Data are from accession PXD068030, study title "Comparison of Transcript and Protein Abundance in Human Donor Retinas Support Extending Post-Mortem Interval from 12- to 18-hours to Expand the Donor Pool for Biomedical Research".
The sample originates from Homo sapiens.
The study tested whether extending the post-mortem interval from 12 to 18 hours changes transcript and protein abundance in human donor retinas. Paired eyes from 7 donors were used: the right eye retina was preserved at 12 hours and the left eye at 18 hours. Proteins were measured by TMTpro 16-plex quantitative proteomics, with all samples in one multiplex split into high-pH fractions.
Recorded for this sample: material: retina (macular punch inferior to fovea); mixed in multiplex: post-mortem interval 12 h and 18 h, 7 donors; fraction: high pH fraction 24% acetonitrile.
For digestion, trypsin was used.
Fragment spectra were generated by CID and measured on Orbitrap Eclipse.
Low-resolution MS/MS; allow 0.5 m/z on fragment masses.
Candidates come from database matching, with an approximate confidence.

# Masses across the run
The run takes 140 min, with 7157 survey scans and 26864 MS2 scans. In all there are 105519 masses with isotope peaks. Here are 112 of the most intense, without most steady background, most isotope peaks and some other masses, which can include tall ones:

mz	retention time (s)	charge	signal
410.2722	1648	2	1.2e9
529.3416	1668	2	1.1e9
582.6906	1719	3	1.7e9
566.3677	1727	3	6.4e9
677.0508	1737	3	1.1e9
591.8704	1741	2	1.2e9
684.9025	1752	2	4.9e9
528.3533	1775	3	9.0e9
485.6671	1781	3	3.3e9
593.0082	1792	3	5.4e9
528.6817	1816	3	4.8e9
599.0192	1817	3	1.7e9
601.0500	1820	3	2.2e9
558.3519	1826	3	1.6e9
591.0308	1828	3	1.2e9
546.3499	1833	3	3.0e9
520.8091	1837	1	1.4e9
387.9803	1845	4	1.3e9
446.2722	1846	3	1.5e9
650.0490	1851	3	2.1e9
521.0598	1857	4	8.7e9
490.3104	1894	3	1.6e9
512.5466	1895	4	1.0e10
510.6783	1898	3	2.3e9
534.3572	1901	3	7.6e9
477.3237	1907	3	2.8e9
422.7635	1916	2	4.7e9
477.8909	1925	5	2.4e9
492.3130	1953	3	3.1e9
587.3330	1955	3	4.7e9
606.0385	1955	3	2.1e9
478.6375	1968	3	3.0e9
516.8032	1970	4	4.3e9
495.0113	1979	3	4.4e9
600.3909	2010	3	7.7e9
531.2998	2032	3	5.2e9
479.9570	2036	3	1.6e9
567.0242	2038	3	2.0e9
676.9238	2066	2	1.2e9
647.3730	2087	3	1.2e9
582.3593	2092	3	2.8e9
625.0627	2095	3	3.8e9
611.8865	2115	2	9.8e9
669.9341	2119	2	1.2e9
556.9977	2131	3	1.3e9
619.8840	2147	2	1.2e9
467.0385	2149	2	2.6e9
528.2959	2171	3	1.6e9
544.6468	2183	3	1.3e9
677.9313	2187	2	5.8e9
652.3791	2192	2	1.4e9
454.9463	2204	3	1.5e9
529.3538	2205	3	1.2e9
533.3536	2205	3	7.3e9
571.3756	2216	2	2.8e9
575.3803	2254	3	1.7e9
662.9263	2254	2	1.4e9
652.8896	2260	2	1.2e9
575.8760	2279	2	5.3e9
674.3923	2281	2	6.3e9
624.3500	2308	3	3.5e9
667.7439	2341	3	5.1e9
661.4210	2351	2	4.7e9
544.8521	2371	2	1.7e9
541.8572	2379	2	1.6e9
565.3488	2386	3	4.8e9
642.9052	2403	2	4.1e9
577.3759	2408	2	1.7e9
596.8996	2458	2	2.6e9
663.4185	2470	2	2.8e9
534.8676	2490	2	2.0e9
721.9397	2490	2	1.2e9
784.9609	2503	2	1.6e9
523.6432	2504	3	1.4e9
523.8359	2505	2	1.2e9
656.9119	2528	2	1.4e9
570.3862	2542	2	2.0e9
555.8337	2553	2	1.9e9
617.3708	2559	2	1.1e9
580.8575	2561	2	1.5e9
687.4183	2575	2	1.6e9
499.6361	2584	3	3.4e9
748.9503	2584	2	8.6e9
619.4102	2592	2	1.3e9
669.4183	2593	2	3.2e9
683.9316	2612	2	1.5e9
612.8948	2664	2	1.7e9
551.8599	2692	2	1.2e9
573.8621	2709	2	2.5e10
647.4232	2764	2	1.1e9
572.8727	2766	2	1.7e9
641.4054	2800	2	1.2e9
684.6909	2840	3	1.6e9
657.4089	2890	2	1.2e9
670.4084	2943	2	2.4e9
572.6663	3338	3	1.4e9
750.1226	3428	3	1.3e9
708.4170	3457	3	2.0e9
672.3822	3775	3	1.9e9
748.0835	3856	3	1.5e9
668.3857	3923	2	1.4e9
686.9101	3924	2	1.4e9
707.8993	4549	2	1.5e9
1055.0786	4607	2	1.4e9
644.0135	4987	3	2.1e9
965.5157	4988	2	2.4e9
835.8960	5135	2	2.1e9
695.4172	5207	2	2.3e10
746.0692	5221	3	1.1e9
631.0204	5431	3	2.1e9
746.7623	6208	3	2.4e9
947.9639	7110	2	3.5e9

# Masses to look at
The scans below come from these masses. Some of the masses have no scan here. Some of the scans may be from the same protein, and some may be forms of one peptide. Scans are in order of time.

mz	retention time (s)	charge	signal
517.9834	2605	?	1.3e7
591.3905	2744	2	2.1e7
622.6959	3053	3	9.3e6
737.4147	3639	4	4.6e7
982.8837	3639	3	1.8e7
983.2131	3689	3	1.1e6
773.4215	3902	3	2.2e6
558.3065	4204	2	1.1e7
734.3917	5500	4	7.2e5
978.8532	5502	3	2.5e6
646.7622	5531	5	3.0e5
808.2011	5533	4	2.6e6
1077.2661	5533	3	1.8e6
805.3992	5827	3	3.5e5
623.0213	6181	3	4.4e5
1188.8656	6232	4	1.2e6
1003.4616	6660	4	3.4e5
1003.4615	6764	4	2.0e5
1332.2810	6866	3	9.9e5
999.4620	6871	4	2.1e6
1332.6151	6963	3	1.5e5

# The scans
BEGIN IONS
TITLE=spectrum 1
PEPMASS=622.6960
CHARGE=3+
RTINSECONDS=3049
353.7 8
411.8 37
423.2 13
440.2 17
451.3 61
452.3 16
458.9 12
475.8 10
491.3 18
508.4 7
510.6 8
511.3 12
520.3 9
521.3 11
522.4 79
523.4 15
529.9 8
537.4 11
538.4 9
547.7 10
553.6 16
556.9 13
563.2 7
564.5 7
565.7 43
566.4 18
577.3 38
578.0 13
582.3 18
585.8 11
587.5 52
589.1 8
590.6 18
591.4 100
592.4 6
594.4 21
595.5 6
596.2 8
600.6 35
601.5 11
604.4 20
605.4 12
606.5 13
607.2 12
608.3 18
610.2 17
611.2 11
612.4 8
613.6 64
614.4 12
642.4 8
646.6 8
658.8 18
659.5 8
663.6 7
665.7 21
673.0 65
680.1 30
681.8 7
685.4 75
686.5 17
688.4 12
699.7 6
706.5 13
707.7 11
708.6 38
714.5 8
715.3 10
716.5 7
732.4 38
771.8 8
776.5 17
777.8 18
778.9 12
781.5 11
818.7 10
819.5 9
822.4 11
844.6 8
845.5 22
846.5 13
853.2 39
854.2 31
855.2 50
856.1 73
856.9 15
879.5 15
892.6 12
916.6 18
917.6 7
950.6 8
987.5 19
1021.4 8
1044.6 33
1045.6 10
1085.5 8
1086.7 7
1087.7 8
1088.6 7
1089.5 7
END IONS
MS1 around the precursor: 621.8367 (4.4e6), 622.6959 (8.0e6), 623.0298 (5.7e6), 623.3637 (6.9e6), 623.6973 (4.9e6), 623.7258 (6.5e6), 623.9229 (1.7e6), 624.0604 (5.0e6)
Sequence: (tmtpro)-ADQLIAAGHYAK(tmtpro), probability 0.99
Protein: Spectrin alpha chain, non-erythrocytic 1 (SPTAN1, Q13813)
Identified fragments:
* 411.8 = y4^2
* 451.3 = y1
* 452.3 = y1 iso1
* 458.9 = b6^2
* 475.8 = y6^2
* 491.3 = b2
* 511.3 = y7^2
* 522.4 = y2
* 523.4 = y2 iso1
* 591.4 = b9^2 or a3
* 673.0 = b10^2
* 685.4 = y3
* 686.5 = y3 iso1
* 688.4 = y10^2
* 708.6 = b11^2
* 732.4 = b4
* 822.4 = y4
* 845.5 = b5
* 846.5 = b5 iso1
* 879.5 = y5
* 916.6 = b6
* 917.6 = b6 iso1
* 950.6 = y6
* 987.5 = b7
* 1021.4 = y7
* 1044.6 = b8
* 1045.6 = b8 iso1

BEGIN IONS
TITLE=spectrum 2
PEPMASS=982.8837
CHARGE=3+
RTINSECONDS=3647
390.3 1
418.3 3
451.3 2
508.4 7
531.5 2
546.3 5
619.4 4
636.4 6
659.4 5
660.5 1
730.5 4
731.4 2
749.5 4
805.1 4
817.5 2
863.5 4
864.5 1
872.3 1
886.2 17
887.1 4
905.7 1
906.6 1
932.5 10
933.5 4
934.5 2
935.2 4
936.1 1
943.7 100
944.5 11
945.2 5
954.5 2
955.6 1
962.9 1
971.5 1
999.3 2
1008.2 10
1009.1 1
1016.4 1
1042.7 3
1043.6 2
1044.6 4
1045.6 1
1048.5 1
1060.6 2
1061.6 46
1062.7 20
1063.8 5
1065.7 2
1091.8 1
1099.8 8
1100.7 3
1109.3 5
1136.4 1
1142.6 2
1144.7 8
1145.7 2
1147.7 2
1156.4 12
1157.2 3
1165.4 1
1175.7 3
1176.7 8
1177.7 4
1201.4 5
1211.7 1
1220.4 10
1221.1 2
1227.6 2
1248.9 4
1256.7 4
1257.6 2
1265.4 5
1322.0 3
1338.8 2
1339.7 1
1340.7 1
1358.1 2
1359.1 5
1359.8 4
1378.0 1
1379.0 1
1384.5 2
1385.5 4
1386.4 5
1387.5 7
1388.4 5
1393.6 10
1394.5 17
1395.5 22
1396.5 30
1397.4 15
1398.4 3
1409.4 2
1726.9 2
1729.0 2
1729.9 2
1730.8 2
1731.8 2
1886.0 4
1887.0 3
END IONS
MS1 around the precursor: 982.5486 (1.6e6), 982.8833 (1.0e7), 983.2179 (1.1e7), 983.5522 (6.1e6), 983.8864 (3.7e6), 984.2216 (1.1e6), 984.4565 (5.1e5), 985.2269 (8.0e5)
Sequence: (tmtpro)-LQIASDENYK(tmtpro)DPTNLQGK(tmtpro), probability 0.99
Protein: Spectrin alpha chain, non-erythrocytic 1 (SPTAN1, Q13813)
Identified fragments:
* 418.3 = b1
* 508.4 = y2
* 546.3 = b2
* 619.4 = y3-NH3
* 636.4 = y3
* 659.4 = b3
* 660.5 = b3 iso1
* 730.5 = b4
* 749.5 = y4
* 805.1 = y9^2
* 817.5 = b5
* 863.5 = y5
* 864.5 = y5 iso1
* 886.2 = b10^2
* 932.5 = b6
* 933.5 = b6 iso1
* 943.7 = y11^2 or b11^2
* 1008.2 = y12^2
* 1042.7 = b13^2
* 1061.6 = y7 or b7
* 1109.3 = y14^2
* 1144.7 = y15^2
* 1156.4 = b15^2
* 1175.7 = b8
* 1176.7 = y8
* 1177.7 = y8 iso1
* 1201.4 = y16^2
* 1220.4 = b16^2
* 1248.9 = b17^2
* 1265.4 = y17^2
* 1338.8 = b9
* 1339.7 = b9 iso1

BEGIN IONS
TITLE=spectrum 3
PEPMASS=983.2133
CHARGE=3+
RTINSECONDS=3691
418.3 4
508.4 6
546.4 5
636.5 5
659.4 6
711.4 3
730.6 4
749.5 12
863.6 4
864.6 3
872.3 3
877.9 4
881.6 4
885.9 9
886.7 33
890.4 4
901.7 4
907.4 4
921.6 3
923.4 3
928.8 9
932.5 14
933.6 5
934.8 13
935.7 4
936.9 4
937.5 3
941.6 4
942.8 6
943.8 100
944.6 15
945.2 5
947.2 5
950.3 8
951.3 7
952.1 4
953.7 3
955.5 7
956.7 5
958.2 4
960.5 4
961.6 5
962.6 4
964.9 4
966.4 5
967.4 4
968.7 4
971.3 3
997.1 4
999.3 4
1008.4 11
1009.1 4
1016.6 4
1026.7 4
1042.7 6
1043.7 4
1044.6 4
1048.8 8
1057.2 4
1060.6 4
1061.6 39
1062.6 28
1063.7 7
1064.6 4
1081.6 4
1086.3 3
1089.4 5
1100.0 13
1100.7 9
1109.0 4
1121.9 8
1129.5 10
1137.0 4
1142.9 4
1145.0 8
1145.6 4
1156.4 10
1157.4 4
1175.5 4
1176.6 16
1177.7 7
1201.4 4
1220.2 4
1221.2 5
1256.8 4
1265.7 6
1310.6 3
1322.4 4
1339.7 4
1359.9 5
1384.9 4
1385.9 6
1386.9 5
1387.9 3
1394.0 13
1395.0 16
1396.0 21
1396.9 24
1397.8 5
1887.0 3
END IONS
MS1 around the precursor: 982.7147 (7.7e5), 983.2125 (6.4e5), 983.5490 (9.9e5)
Compared with scan 2, this peptide measures about 0.99 Da heavier. The peaks in common include that scan's b10^2, b13^2, b15^2, y2, y3, y4, y12^2 and y17^2.
Sequence: (tmtpro)-LQIASDENYK(tmtpro)DPTN(deam)LQGK(tmtpro), probability 0.60; (tmtpro)-LQIASDEN(deam)YK(tmtpro)DPTNLQGK(tmtpro), probability 0.30; (tmtpro)-LQIASDENYK(tmtpro)DPTNLQGK(tmtpro) selected as M+1, probability 0.05
Protein: Spectrin alpha chain, non-erythrocytic 1 (SPTAN1, Q13813)
Identified fragments for the first candidate:
* 418.3 = b1
* 508.4 = y2
* 546.4 = b2
* 636.5 = y3
* 659.4 = b3
* 730.6 = b4
* 749.5 = y4
* 885.9 = b10^2
* 932.5 = b6
* 933.6 = b6 iso1
* 943.8 = b11^2
* 1008.4 = y12^2
* 1042.7 = b13^2
* 1061.6 = b7
* 1062.6 = y7
* 1063.7 = y7 iso1
* 1100.0 = b14^2
* 1156.4 = b15^2
* 1175.5 = b8
* 1265.7 = y17^2
* 1887.0 = y11

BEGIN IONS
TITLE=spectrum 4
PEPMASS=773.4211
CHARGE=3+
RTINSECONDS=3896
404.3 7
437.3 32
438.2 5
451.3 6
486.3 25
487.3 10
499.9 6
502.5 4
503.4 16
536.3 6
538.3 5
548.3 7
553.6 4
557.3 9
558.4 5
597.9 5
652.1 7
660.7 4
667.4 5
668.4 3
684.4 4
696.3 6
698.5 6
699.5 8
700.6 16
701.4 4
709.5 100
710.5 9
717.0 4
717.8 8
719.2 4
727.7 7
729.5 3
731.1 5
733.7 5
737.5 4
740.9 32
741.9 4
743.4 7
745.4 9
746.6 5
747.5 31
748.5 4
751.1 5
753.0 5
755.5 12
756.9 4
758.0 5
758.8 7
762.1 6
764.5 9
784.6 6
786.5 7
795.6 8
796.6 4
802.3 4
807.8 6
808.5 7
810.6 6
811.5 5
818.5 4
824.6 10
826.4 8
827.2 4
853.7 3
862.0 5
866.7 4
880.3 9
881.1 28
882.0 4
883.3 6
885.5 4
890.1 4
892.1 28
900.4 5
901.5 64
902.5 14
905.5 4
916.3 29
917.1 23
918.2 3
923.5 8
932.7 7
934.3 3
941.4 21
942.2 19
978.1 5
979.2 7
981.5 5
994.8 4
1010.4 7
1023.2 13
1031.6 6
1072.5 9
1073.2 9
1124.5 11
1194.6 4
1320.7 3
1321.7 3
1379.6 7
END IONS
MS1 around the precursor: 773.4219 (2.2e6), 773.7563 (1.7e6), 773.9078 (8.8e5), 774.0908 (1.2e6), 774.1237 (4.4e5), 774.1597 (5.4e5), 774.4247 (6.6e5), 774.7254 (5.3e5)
Sequence: (tmtpro)-VVPVSDPPVNSQQMVYVR, probability 0.99
Protein: MAGUK p55 subfamily member 4 (MPP4, Q96JB8)
Identified fragments:
* 404.3 = b1
* 437.3 = y3
* 438.2 = y3 iso1
* 503.4 = b2
* 536.3 = y4
* 667.4 = y5
* 699.5 = b4
* 700.6 = y12-H2O^2
* 709.5 = y12^2
* 786.5 = b5
* 795.6 = y6
* 796.6 = y6 iso1
* 826.4 = b13^2
* 892.1 = b14^2
* 901.5 = b6
* 902.5 = b6 iso1
* 923.5 = y7
* 941.4 = b15^2
* 1010.4 = y8
* 1023.2 = b16^2
* 1072.5 = b17^2
* 1124.5 = y9
* 1194.6 = b9
* 1320.7 = y11
* 1321.7 = y11 iso1

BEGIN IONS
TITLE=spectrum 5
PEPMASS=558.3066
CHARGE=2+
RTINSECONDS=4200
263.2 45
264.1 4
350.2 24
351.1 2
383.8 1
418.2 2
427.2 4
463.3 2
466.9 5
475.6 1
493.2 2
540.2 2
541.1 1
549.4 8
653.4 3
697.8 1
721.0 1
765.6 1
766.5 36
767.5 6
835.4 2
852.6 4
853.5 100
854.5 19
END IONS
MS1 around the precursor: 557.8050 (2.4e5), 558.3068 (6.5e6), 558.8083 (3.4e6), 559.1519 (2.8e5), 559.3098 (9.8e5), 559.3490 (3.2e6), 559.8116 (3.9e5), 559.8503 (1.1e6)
Sequence: (tmtpro)-GQYISPF, probability 0.95
Protein: Inorganic pyrophosphatase (PPA1, Q15181)
Identified fragments:
* 263.2 = y2
* 350.2 = y3
* 351.1 = y3 iso1
* 549.4 = p-H2O^2
* 653.4 = b3
* 766.5 = b4
* 767.5 = b4 iso1
* 835.4 = b5-H2O
* 853.5 = b5
* 854.5 = b5 iso1

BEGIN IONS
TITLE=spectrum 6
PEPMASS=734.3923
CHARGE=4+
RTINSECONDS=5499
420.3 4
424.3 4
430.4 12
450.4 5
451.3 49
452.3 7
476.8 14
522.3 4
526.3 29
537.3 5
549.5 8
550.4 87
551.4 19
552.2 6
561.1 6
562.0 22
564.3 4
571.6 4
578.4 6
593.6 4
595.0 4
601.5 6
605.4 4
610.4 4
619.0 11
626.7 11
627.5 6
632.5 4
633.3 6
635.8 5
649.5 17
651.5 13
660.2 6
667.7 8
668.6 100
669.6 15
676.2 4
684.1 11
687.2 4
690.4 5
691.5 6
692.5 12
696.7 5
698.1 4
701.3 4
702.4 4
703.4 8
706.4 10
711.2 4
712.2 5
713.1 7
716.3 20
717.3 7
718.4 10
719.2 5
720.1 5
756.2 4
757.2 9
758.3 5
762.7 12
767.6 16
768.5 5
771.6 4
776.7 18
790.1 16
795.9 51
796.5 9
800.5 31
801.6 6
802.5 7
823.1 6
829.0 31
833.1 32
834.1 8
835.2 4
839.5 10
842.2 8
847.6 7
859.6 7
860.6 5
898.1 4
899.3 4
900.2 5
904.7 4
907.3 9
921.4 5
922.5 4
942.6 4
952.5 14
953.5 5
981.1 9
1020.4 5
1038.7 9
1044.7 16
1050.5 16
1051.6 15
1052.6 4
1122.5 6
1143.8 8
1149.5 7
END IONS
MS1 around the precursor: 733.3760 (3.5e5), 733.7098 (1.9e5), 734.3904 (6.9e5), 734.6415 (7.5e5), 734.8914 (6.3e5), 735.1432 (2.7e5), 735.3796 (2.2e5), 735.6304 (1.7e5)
Sequence: (tmtpro)-EGNYAIVANVESMDYDPLVVK(tmtpro), probability 0.99
Protein: Exocyst complex component 4 (EXOC4, Q96A65)
Identified fragments:
* 430.4 = y5^2
* 451.3 = y1
* 452.3 = y1 iso1
* 550.4 = y2
* 551.4 = y2 iso1
* 605.4 = b3
* 632.5 = y3-NH3
* 649.5 = y3
* 668.6 = b10^2
* 692.5 = y9^2
* 762.7 = y4
* 767.6 = b12-H2O^2
* 776.7 = b12^2
* 800.5 = y11^2
* 833.1 = b13-H2O^2
* 839.5 = b5
* 859.6 = y5
* 907.3 = y13^2
* 952.5 = b6
* 953.5 = b6 iso1
* 981.1 = b15^2
* 1038.7 = b16^2

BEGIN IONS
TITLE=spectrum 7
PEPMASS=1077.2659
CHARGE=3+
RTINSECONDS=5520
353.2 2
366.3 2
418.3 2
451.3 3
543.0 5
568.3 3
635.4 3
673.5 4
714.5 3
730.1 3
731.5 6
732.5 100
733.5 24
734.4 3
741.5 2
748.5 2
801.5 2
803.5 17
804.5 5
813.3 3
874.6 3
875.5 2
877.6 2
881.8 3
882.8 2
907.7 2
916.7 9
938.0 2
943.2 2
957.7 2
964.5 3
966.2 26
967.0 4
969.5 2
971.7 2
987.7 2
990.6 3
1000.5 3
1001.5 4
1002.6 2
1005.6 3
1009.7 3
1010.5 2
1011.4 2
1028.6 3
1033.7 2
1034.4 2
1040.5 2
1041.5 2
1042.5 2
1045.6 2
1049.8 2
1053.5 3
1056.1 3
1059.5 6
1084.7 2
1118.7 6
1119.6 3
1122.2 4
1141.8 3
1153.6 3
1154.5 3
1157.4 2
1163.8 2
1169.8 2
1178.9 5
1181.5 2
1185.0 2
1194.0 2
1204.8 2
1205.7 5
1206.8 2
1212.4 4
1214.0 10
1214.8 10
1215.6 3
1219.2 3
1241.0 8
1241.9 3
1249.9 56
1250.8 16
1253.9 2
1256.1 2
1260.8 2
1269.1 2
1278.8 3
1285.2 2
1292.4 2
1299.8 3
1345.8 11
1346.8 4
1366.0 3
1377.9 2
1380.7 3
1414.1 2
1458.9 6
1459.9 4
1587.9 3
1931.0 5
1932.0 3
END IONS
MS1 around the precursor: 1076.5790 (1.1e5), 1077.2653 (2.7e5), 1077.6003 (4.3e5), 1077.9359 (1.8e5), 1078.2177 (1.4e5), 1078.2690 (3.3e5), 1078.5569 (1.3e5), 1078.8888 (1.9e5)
Sequence: (tmtpro)-VASSVEQLNIIEDEVSQPLAAPPSK(tmtpro), probability 0.99
Protein: Membrane-associated phosphatidylinositol transfer protein 2 (PITPNM2, Q9BZ72)
Identified fragments:
* 451.3 = y1
* 543.0 = y8^2
* 635.4 = y3
* 714.5 = y4-H2O
* 732.5 = y4
* 733.5 = y4 iso1
* 748.5 = b5
* 803.5 = y5
* 804.5 = y5 iso1
* 874.6 = y6
* 877.6 = b6
* 916.7 = b14^2
* 966.2 = b15^2
* 990.6 = y16-H2O^2
* 1000.5 = b16-H2O^2
* 1005.6 = b7
* 1009.7 = b16^2
* 1084.7 = y8
* 1118.7 = b8
* 1119.6 = b8 iso1
* 1122.2 = b18^2
* 1214.0 = b20^2
* 1249.9 = b21^2
* 1299.8 = y10
* 1345.8 = b10
* 1458.9 = b11
* 1459.9 = b11 iso1
* 1587.9 = b12
* 1931.0 = b15
* 1932.0 = b15 iso1

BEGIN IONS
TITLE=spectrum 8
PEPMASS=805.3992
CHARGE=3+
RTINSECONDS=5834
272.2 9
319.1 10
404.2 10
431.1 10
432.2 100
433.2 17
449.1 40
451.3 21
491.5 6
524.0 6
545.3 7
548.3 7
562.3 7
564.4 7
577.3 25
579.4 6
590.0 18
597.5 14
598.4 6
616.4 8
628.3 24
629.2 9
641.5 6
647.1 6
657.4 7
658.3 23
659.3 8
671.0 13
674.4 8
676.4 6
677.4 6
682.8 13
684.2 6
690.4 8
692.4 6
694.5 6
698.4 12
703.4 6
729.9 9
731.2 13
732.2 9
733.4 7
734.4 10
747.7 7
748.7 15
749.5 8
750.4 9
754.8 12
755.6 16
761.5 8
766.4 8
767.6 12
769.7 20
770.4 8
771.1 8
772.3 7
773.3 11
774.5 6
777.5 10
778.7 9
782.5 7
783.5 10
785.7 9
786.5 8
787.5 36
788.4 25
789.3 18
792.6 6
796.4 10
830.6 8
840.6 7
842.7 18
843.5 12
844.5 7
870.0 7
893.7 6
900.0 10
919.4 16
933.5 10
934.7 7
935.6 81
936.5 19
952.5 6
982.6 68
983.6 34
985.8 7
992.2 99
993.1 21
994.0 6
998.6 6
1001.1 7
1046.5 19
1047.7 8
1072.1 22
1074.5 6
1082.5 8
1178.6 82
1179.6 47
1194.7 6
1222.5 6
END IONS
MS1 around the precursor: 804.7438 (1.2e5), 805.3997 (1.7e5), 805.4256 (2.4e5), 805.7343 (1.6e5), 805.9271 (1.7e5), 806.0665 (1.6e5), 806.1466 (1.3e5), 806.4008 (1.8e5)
Sequence: (tmtpro)-NSAPC(cam)VIFFDEVDALC(cam)PR, probability 0.90
Protein: Nuclear valosin-containing protein-like (NVL, O15381)
Identified fragments:
* 272.2 = y2
* 432.2 = y3
* 433.2 = y3 iso1
* 545.3 = y4
* 577.3 = b3
* 616.4 = y5
* 657.4 = b4-NH3
* 671.0 = b9^2
* 674.4 = b4
* 731.2 = y6
* 830.6 = y7
* 842.7 = b12^2
* 900.0 = b13^2
* 919.4 = y15^2
* 933.5 = b6
* 935.6 = b14^2
* 992.2 = b15^2
* 998.6 = y17^2
* 1046.5 = b7
* 1047.7 = b7 iso1
* 1072.1 = b16^2
* 1074.5 = y9

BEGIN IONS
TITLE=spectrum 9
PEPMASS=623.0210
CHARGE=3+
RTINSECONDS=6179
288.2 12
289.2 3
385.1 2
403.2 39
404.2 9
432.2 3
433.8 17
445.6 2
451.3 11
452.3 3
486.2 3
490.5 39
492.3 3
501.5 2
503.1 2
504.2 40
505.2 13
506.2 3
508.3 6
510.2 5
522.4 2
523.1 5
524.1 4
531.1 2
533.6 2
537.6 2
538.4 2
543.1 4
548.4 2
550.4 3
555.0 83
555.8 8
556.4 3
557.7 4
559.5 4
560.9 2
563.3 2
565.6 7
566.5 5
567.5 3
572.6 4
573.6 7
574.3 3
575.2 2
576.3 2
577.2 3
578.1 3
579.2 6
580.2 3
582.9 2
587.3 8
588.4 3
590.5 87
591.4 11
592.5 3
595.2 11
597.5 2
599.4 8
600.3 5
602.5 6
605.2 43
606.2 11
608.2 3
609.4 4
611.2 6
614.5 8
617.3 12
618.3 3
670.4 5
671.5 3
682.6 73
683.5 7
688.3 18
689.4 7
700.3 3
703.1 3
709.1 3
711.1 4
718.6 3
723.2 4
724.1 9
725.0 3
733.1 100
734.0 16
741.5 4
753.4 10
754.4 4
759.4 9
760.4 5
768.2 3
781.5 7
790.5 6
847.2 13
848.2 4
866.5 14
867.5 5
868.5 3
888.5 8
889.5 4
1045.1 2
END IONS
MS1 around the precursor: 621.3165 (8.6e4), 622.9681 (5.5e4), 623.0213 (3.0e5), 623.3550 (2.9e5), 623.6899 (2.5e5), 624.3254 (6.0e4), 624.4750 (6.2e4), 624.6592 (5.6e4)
Sequence: (tmtpro)-GEYVLLEAALTDLR, probability 0.99
Protein: Sushi domain-containing protein 2 (SUSD2, Q9UGT4)
Identified fragments:
* 288.2 = y2
* 385.1 = y3-H2O
* 403.2 = y3
* 404.2 = y3 iso1
* 433.8 = b5^2
* 486.2 = y4-H2O
* 490.5 = b6^2
* 504.2 = y4
* 505.2 = y4 iso1
* 555.0 = b7^2
* 590.5 = b8^2
* 617.3 = y5
* 618.3 = y5 iso1
* 682.6 = b10^2
* 688.3 = y6
* 689.4 = y6 iso1
* 724.1 = b11-H2O^2
* 733.1 = b11^2
* 753.4 = b4 or y13^2
* 759.4 = y7
* 760.4 = y7 iso1
* 847.2 = b13^2
* 866.5 = b5
* 867.5 = b5 iso1
* 888.5 = y8
* 889.5 = y8 iso1

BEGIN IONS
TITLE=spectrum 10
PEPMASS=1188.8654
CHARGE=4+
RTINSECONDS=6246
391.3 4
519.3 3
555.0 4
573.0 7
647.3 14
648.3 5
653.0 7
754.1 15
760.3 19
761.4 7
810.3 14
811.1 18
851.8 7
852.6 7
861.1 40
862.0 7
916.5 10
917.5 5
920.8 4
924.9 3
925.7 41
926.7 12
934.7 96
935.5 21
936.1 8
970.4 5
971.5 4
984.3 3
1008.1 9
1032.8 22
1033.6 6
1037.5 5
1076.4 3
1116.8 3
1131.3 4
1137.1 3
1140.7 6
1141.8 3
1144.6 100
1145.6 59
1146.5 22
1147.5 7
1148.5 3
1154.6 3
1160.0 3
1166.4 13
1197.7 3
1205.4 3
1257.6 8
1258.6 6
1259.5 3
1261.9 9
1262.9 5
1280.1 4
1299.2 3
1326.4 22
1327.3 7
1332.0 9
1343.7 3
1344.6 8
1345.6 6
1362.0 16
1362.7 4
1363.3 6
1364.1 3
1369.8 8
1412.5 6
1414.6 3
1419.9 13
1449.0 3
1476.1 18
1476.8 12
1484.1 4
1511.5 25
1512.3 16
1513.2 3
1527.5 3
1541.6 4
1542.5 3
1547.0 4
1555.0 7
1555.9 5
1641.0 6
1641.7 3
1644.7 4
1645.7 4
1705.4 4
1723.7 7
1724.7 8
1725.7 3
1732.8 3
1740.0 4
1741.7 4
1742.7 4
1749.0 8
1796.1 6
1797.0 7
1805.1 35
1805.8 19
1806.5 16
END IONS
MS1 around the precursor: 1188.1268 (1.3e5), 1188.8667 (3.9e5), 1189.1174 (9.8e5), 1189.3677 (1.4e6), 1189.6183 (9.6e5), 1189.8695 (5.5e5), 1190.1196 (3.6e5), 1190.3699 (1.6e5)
Sequence: (tmtpro)-IK(tmtpro)EEPVSDITFPVSEELEADLASGDQSLPMGVLGAQSER, probability 0.99
Protein: STAGA complex 65 subunit gamma (SUPT7L, O94864)
Identified fragments:
* 391.3 = y3
* 519.3 = y4
* 647.3 = y6
* 648.3 = y6 iso1
* 754.1 = b8^2
* 760.3 = y7
* 761.4 = y7 iso1
* 810.3 = b9^2
* 861.1 = b10^2
* 916.5 = y9
* 917.5 = y9 iso1
* 925.7 = b11-H2O^2
* 934.7 = b11^2
* 1032.8 = b13^2
* 1144.6 = y11
* 1145.6 = y11 iso1
* 1257.6 = y12
* 1258.6 = y12 iso1
* 1261.9 = b17^2
* 1326.4 = b18^2
* 1344.6 = y13
* 1345.6 = y13 iso1
* 1362.0 = b19^2
* 1476.1 = b21^2
* 1511.5 = b22^2
* 1555.0 = b23^2
* 1641.0 = b25^2
* 1644.7 = y16
* 1645.7 = y16 iso1
* 1805.1 = b28^2

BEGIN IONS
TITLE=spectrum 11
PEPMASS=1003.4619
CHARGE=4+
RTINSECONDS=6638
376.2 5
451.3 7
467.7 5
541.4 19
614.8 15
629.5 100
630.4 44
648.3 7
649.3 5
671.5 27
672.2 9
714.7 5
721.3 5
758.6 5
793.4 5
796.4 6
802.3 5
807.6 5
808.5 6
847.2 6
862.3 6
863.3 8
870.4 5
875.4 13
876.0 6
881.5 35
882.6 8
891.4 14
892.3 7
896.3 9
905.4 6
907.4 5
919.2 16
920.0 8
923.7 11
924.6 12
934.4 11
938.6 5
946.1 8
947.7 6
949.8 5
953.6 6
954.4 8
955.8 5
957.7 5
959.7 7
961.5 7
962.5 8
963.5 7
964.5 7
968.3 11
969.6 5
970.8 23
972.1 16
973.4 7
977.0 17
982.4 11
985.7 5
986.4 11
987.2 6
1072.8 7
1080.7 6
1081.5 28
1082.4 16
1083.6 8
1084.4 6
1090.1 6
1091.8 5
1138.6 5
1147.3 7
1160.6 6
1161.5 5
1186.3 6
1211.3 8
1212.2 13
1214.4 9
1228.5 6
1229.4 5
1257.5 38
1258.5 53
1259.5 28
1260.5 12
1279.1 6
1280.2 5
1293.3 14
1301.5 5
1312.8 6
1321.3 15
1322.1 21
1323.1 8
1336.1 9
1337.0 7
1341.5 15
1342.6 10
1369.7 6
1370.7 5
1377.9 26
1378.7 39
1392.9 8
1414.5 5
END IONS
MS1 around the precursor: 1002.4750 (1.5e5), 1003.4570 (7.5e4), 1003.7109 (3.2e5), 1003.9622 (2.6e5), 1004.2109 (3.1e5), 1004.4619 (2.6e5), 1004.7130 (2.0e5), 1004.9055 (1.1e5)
Sequence: (tmtpro)-AAGDDEAM(ox)FIDENFC(cam)TALEYGLPPTAGWGMGIDR, probability 0.90
Protein: Lysine--tRNA ligase (KARS1, Q15046)
Identified fragments:
* 376.2 = b1
* 541.4 = b8^2
* 614.8 = b9^2
* 629.5 = y12^2
* 648.3 = y6
* 671.5 = b10^2
* 863.3 = b6
* 891.4 = y8
* 892.3 = y8 iso1
* 934.4 = b7
* 962.5 = y9
* 1081.5 = b8
* 1082.4 = b8 iso1
* 1160.6 = y11
* 1161.5 = y11 iso1
* 1228.5 = b9
* 1229.4 = b9 iso1
* 1257.5 = y12
* 1321.3 = b21^2
* 1341.5 = b10
* 1342.6 = b10 iso1
* 1377.9 = b22^2

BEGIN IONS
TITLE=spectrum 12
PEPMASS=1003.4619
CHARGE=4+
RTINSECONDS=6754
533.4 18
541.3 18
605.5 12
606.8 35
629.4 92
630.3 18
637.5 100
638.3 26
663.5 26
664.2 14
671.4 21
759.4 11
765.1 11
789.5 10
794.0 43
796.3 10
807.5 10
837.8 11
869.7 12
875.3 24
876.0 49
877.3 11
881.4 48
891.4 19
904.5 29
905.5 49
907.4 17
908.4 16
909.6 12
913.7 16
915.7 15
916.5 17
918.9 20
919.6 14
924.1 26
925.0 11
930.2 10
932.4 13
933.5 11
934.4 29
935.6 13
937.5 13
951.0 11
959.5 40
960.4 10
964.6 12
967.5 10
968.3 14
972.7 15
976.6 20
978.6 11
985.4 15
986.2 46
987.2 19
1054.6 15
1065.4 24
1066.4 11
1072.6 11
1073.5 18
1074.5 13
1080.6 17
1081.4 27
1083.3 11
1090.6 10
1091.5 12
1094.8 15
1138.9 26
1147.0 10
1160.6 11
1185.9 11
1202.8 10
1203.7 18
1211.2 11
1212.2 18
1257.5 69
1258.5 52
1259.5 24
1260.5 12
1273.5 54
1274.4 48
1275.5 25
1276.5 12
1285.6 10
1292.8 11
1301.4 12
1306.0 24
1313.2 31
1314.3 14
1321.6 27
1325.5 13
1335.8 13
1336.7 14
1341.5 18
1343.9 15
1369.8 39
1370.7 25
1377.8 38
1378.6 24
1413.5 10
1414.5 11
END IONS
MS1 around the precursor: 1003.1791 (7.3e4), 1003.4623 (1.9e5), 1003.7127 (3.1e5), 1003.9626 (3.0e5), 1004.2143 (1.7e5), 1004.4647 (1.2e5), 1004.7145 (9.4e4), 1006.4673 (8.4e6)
Sequence: (tmtpro)-AAGDDEAMFIDENFC(cam)TALEYGLPPTAGWGM(ox)GIDR, probability 0.60; (tmtpro)-AAGDDEAM(ox)FIDENFC(cam)TALEYGLPPTAGWGMGIDR, probability 0.30
Protein: Lysine--tRNA ligase (KARS1, Q15046)
Identified fragments for the first candidate:
* 637.5 = y12^2
* 907.4 = y8
* 934.4 = b7
* 935.6 = b7 iso1
* 1065.4 = b8
* 1066.4 = b8 iso1
* 1273.5 = y12
* 1274.4 = y12 iso1
* 1313.2 = b21^2
* 1325.5 = b10
* 1369.8 = b22^2

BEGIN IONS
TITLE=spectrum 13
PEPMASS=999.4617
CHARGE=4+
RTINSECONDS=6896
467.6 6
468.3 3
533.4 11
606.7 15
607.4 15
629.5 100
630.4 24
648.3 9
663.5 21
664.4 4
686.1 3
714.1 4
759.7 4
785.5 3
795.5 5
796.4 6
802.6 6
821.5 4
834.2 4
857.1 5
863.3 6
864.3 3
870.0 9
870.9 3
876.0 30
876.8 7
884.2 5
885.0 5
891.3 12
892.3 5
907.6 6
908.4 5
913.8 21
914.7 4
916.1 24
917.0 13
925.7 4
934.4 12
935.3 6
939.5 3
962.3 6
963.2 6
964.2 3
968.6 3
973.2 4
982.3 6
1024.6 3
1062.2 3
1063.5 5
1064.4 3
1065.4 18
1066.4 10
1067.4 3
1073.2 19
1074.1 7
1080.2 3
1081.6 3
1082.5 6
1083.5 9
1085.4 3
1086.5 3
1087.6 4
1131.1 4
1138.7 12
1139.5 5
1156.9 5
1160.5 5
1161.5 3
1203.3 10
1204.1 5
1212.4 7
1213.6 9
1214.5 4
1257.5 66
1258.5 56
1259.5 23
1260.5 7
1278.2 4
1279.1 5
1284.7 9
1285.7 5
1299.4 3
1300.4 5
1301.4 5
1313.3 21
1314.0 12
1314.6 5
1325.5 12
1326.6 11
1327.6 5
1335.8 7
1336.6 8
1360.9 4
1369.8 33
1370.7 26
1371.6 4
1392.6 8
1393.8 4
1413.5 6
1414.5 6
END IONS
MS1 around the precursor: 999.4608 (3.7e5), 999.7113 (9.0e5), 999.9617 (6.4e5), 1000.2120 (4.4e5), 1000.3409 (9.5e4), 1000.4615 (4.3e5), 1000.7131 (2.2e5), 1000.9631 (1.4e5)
Relative to scan 11, this peptide measures about 16.00 Da lighter. Recurring here: scan 11's b6, b7, y6, y8, y9, y11, y12 and y12^2. Shifted by that mass, divided by the ion's charge: scan 11's b8 to 1065.4, b8^2 to 533.4, b9 to 1212.4, b9^2 to 606.7, b10 to 1325.5.
Sequence: (tmtpro)-AAGDDEAMFIDENFC(cam)TALEYGLPPTAGWGMGIDR, probability 0.99
Protein: Lysine--tRNA ligase (KARS1, Q15046)
Identified fragments:
* 533.4 = b8^2
* 606.7 = b9^2
* 629.5 = y12^2
* 648.3 = y6
* 663.5 = b10^2
* 863.3 = b6
* 864.3 = b6 iso1
* 891.3 = y8
* 892.3 = y8 iso1
* 934.4 = b7
* 935.3 = b7 iso1
* 962.3 = y9
* 1063.5 = y10
* 1064.4 = y10 iso1
* 1065.4 = b8
* 1066.4 = b8 iso1
* 1138.7 = b18^2
* 1160.5 = y11
* 1161.5 = y11 iso1
* 1203.3 = b19^2
* 1212.4 = b9
* 1213.6 = y22^2
* 1257.5 = y12
* 1258.5 = y12 iso1
* 1284.7 = b20^2
* 1313.3 = b21^2
* 1325.5 = b10
* 1326.6 = b10 iso1
* 1369.8 = b22^2

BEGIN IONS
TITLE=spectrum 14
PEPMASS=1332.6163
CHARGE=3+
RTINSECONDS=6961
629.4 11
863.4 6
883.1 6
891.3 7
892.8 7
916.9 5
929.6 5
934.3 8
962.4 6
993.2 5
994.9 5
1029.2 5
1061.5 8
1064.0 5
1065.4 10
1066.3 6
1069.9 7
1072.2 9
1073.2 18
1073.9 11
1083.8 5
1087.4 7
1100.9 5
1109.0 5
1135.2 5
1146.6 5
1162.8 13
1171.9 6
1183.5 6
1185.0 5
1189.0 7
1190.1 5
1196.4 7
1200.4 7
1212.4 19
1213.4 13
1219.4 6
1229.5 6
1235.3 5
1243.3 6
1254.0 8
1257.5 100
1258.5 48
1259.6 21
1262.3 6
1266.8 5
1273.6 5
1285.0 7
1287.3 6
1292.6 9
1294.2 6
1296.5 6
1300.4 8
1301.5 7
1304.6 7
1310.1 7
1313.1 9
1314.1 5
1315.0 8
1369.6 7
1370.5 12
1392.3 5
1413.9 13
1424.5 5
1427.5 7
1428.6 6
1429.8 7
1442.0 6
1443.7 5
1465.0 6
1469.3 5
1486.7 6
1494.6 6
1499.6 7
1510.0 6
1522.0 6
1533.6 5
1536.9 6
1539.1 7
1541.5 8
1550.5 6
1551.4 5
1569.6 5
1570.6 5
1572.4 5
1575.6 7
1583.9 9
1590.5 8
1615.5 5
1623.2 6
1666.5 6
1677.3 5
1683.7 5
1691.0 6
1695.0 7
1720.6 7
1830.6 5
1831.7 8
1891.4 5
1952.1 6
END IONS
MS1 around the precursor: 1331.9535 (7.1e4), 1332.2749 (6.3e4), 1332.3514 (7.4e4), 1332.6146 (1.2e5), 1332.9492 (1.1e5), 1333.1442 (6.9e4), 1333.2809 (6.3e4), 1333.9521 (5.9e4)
Sequence: (tmtpro)-AAGDDEAMFIDENFC(cam)TALEYGLPPTAGWGMGIDR selected as M+1, probability 0.90
Protein: Lysine--tRNA ligase (KARS1, Q15046)
Identified fragments:
* 629.4 = y12^2
* 863.4 = b6
* 891.3 = y8
* 916.9 = y17^2
* 934.3 = b7
* 962.4 = y9
* 1065.4 = b8
* 1066.3 = b8 iso1
* 1073.9 = y20-H2O^2
* 1212.4 = b9
* 1257.5 = y12
* 1258.5 = y12 iso1
* 1313.1 = b21^2
* 1370.5 = y13
* 1569.6 = b12
* 1570.6 = b12 iso1
* 1683.7 = b13
* 1830.6 = b14

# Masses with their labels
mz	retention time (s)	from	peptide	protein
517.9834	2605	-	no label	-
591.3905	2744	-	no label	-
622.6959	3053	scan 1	(tmtpro)-ADQLIAAGHYAK(tmtpro)	SPTAN1
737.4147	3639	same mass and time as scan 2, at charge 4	(tmtpro)-LQIASDENYK(tmtpro)DPTNLQGK(tmtpro)	SPTAN1
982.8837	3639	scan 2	(tmtpro)-LQIASDENYK(tmtpro)DPTNLQGK(tmtpro)	SPTAN1
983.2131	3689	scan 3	(tmtpro)-LQIASDENYK(tmtpro)DPTN(deam)LQGK(tmtpro) (modification uncertain)	SPTAN1
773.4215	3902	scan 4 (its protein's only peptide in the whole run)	(tmtpro)-VVPVSDPPVNSQQMVYVR	MPP4 (rests on one peptide)
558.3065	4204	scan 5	(tmtpro)-GQYISPF	PPA1
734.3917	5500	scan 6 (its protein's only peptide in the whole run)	(tmtpro)-EGNYAIVANVESMDYDPLVVK(tmtpro)	EXOC4 (rests on one peptide)
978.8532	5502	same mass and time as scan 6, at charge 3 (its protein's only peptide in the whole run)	(tmtpro)-EGNYAIVANVESMDYDPLVVK(tmtpro)	EXOC4 (rests on one peptide)
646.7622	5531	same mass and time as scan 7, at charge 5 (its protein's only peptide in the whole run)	(tmtpro)-VASSVEQLNIIEDEVSQPLAAPPSK(tmtpro)	PITPNM2 (rests on one peptide)
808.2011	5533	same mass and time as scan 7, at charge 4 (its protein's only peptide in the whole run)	(tmtpro)-VASSVEQLNIIEDEVSQPLAAPPSK(tmtpro)	PITPNM2 (rests on one peptide)
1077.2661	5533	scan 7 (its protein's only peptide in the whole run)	(tmtpro)-VASSVEQLNIIEDEVSQPLAAPPSK(tmtpro)	PITPNM2 (rests on one peptide)
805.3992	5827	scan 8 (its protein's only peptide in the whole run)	(tmtpro)-NSAPC(cam)VIFFDEVDALC(cam)PR	NVL (rests on one peptide)
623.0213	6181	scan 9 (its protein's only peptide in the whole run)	(tmtpro)-GEYVLLEAALTDLR	SUSD2 (rests on one peptide)
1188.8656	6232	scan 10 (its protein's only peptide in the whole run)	(tmtpro)-IK(tmtpro)EEPVSDITFPVSEELEADLASGDQSLPMGVLGAQSER	SUPT7L (rests on one peptide)
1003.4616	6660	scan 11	(tmtpro)-AAGDDEAM(ox)FIDENFC(cam)TALEYGLPPTAGWGMGIDR	KARS1
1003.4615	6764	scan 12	(tmtpro)-AAGDDEAMFIDENFC(cam)TALEYGLPPTAGWGM(ox)GIDR (site uncertain)	KARS1
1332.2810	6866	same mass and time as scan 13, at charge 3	(tmtpro)-AAGDDEAMFIDENFC(cam)TALEYGLPPTAGWGMGIDR	KARS1
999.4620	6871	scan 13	(tmtpro)-AAGDDEAMFIDENFC(cam)TALEYGLPPTAGWGMGIDR	KARS1
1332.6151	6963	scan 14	(tmtpro)-AAGDDEAMFIDENFC(cam)TALEYGLPPTAGWGMGIDR selected as M+1	KARS1

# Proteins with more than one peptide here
- Scans 1, 2 and 3: 2 peptides of Spectrin alpha chain, non-erythrocytic 1 (SPTAN1, Q13813). These scans cover residues 64-81 and 1508-1519 of its 2472 residues.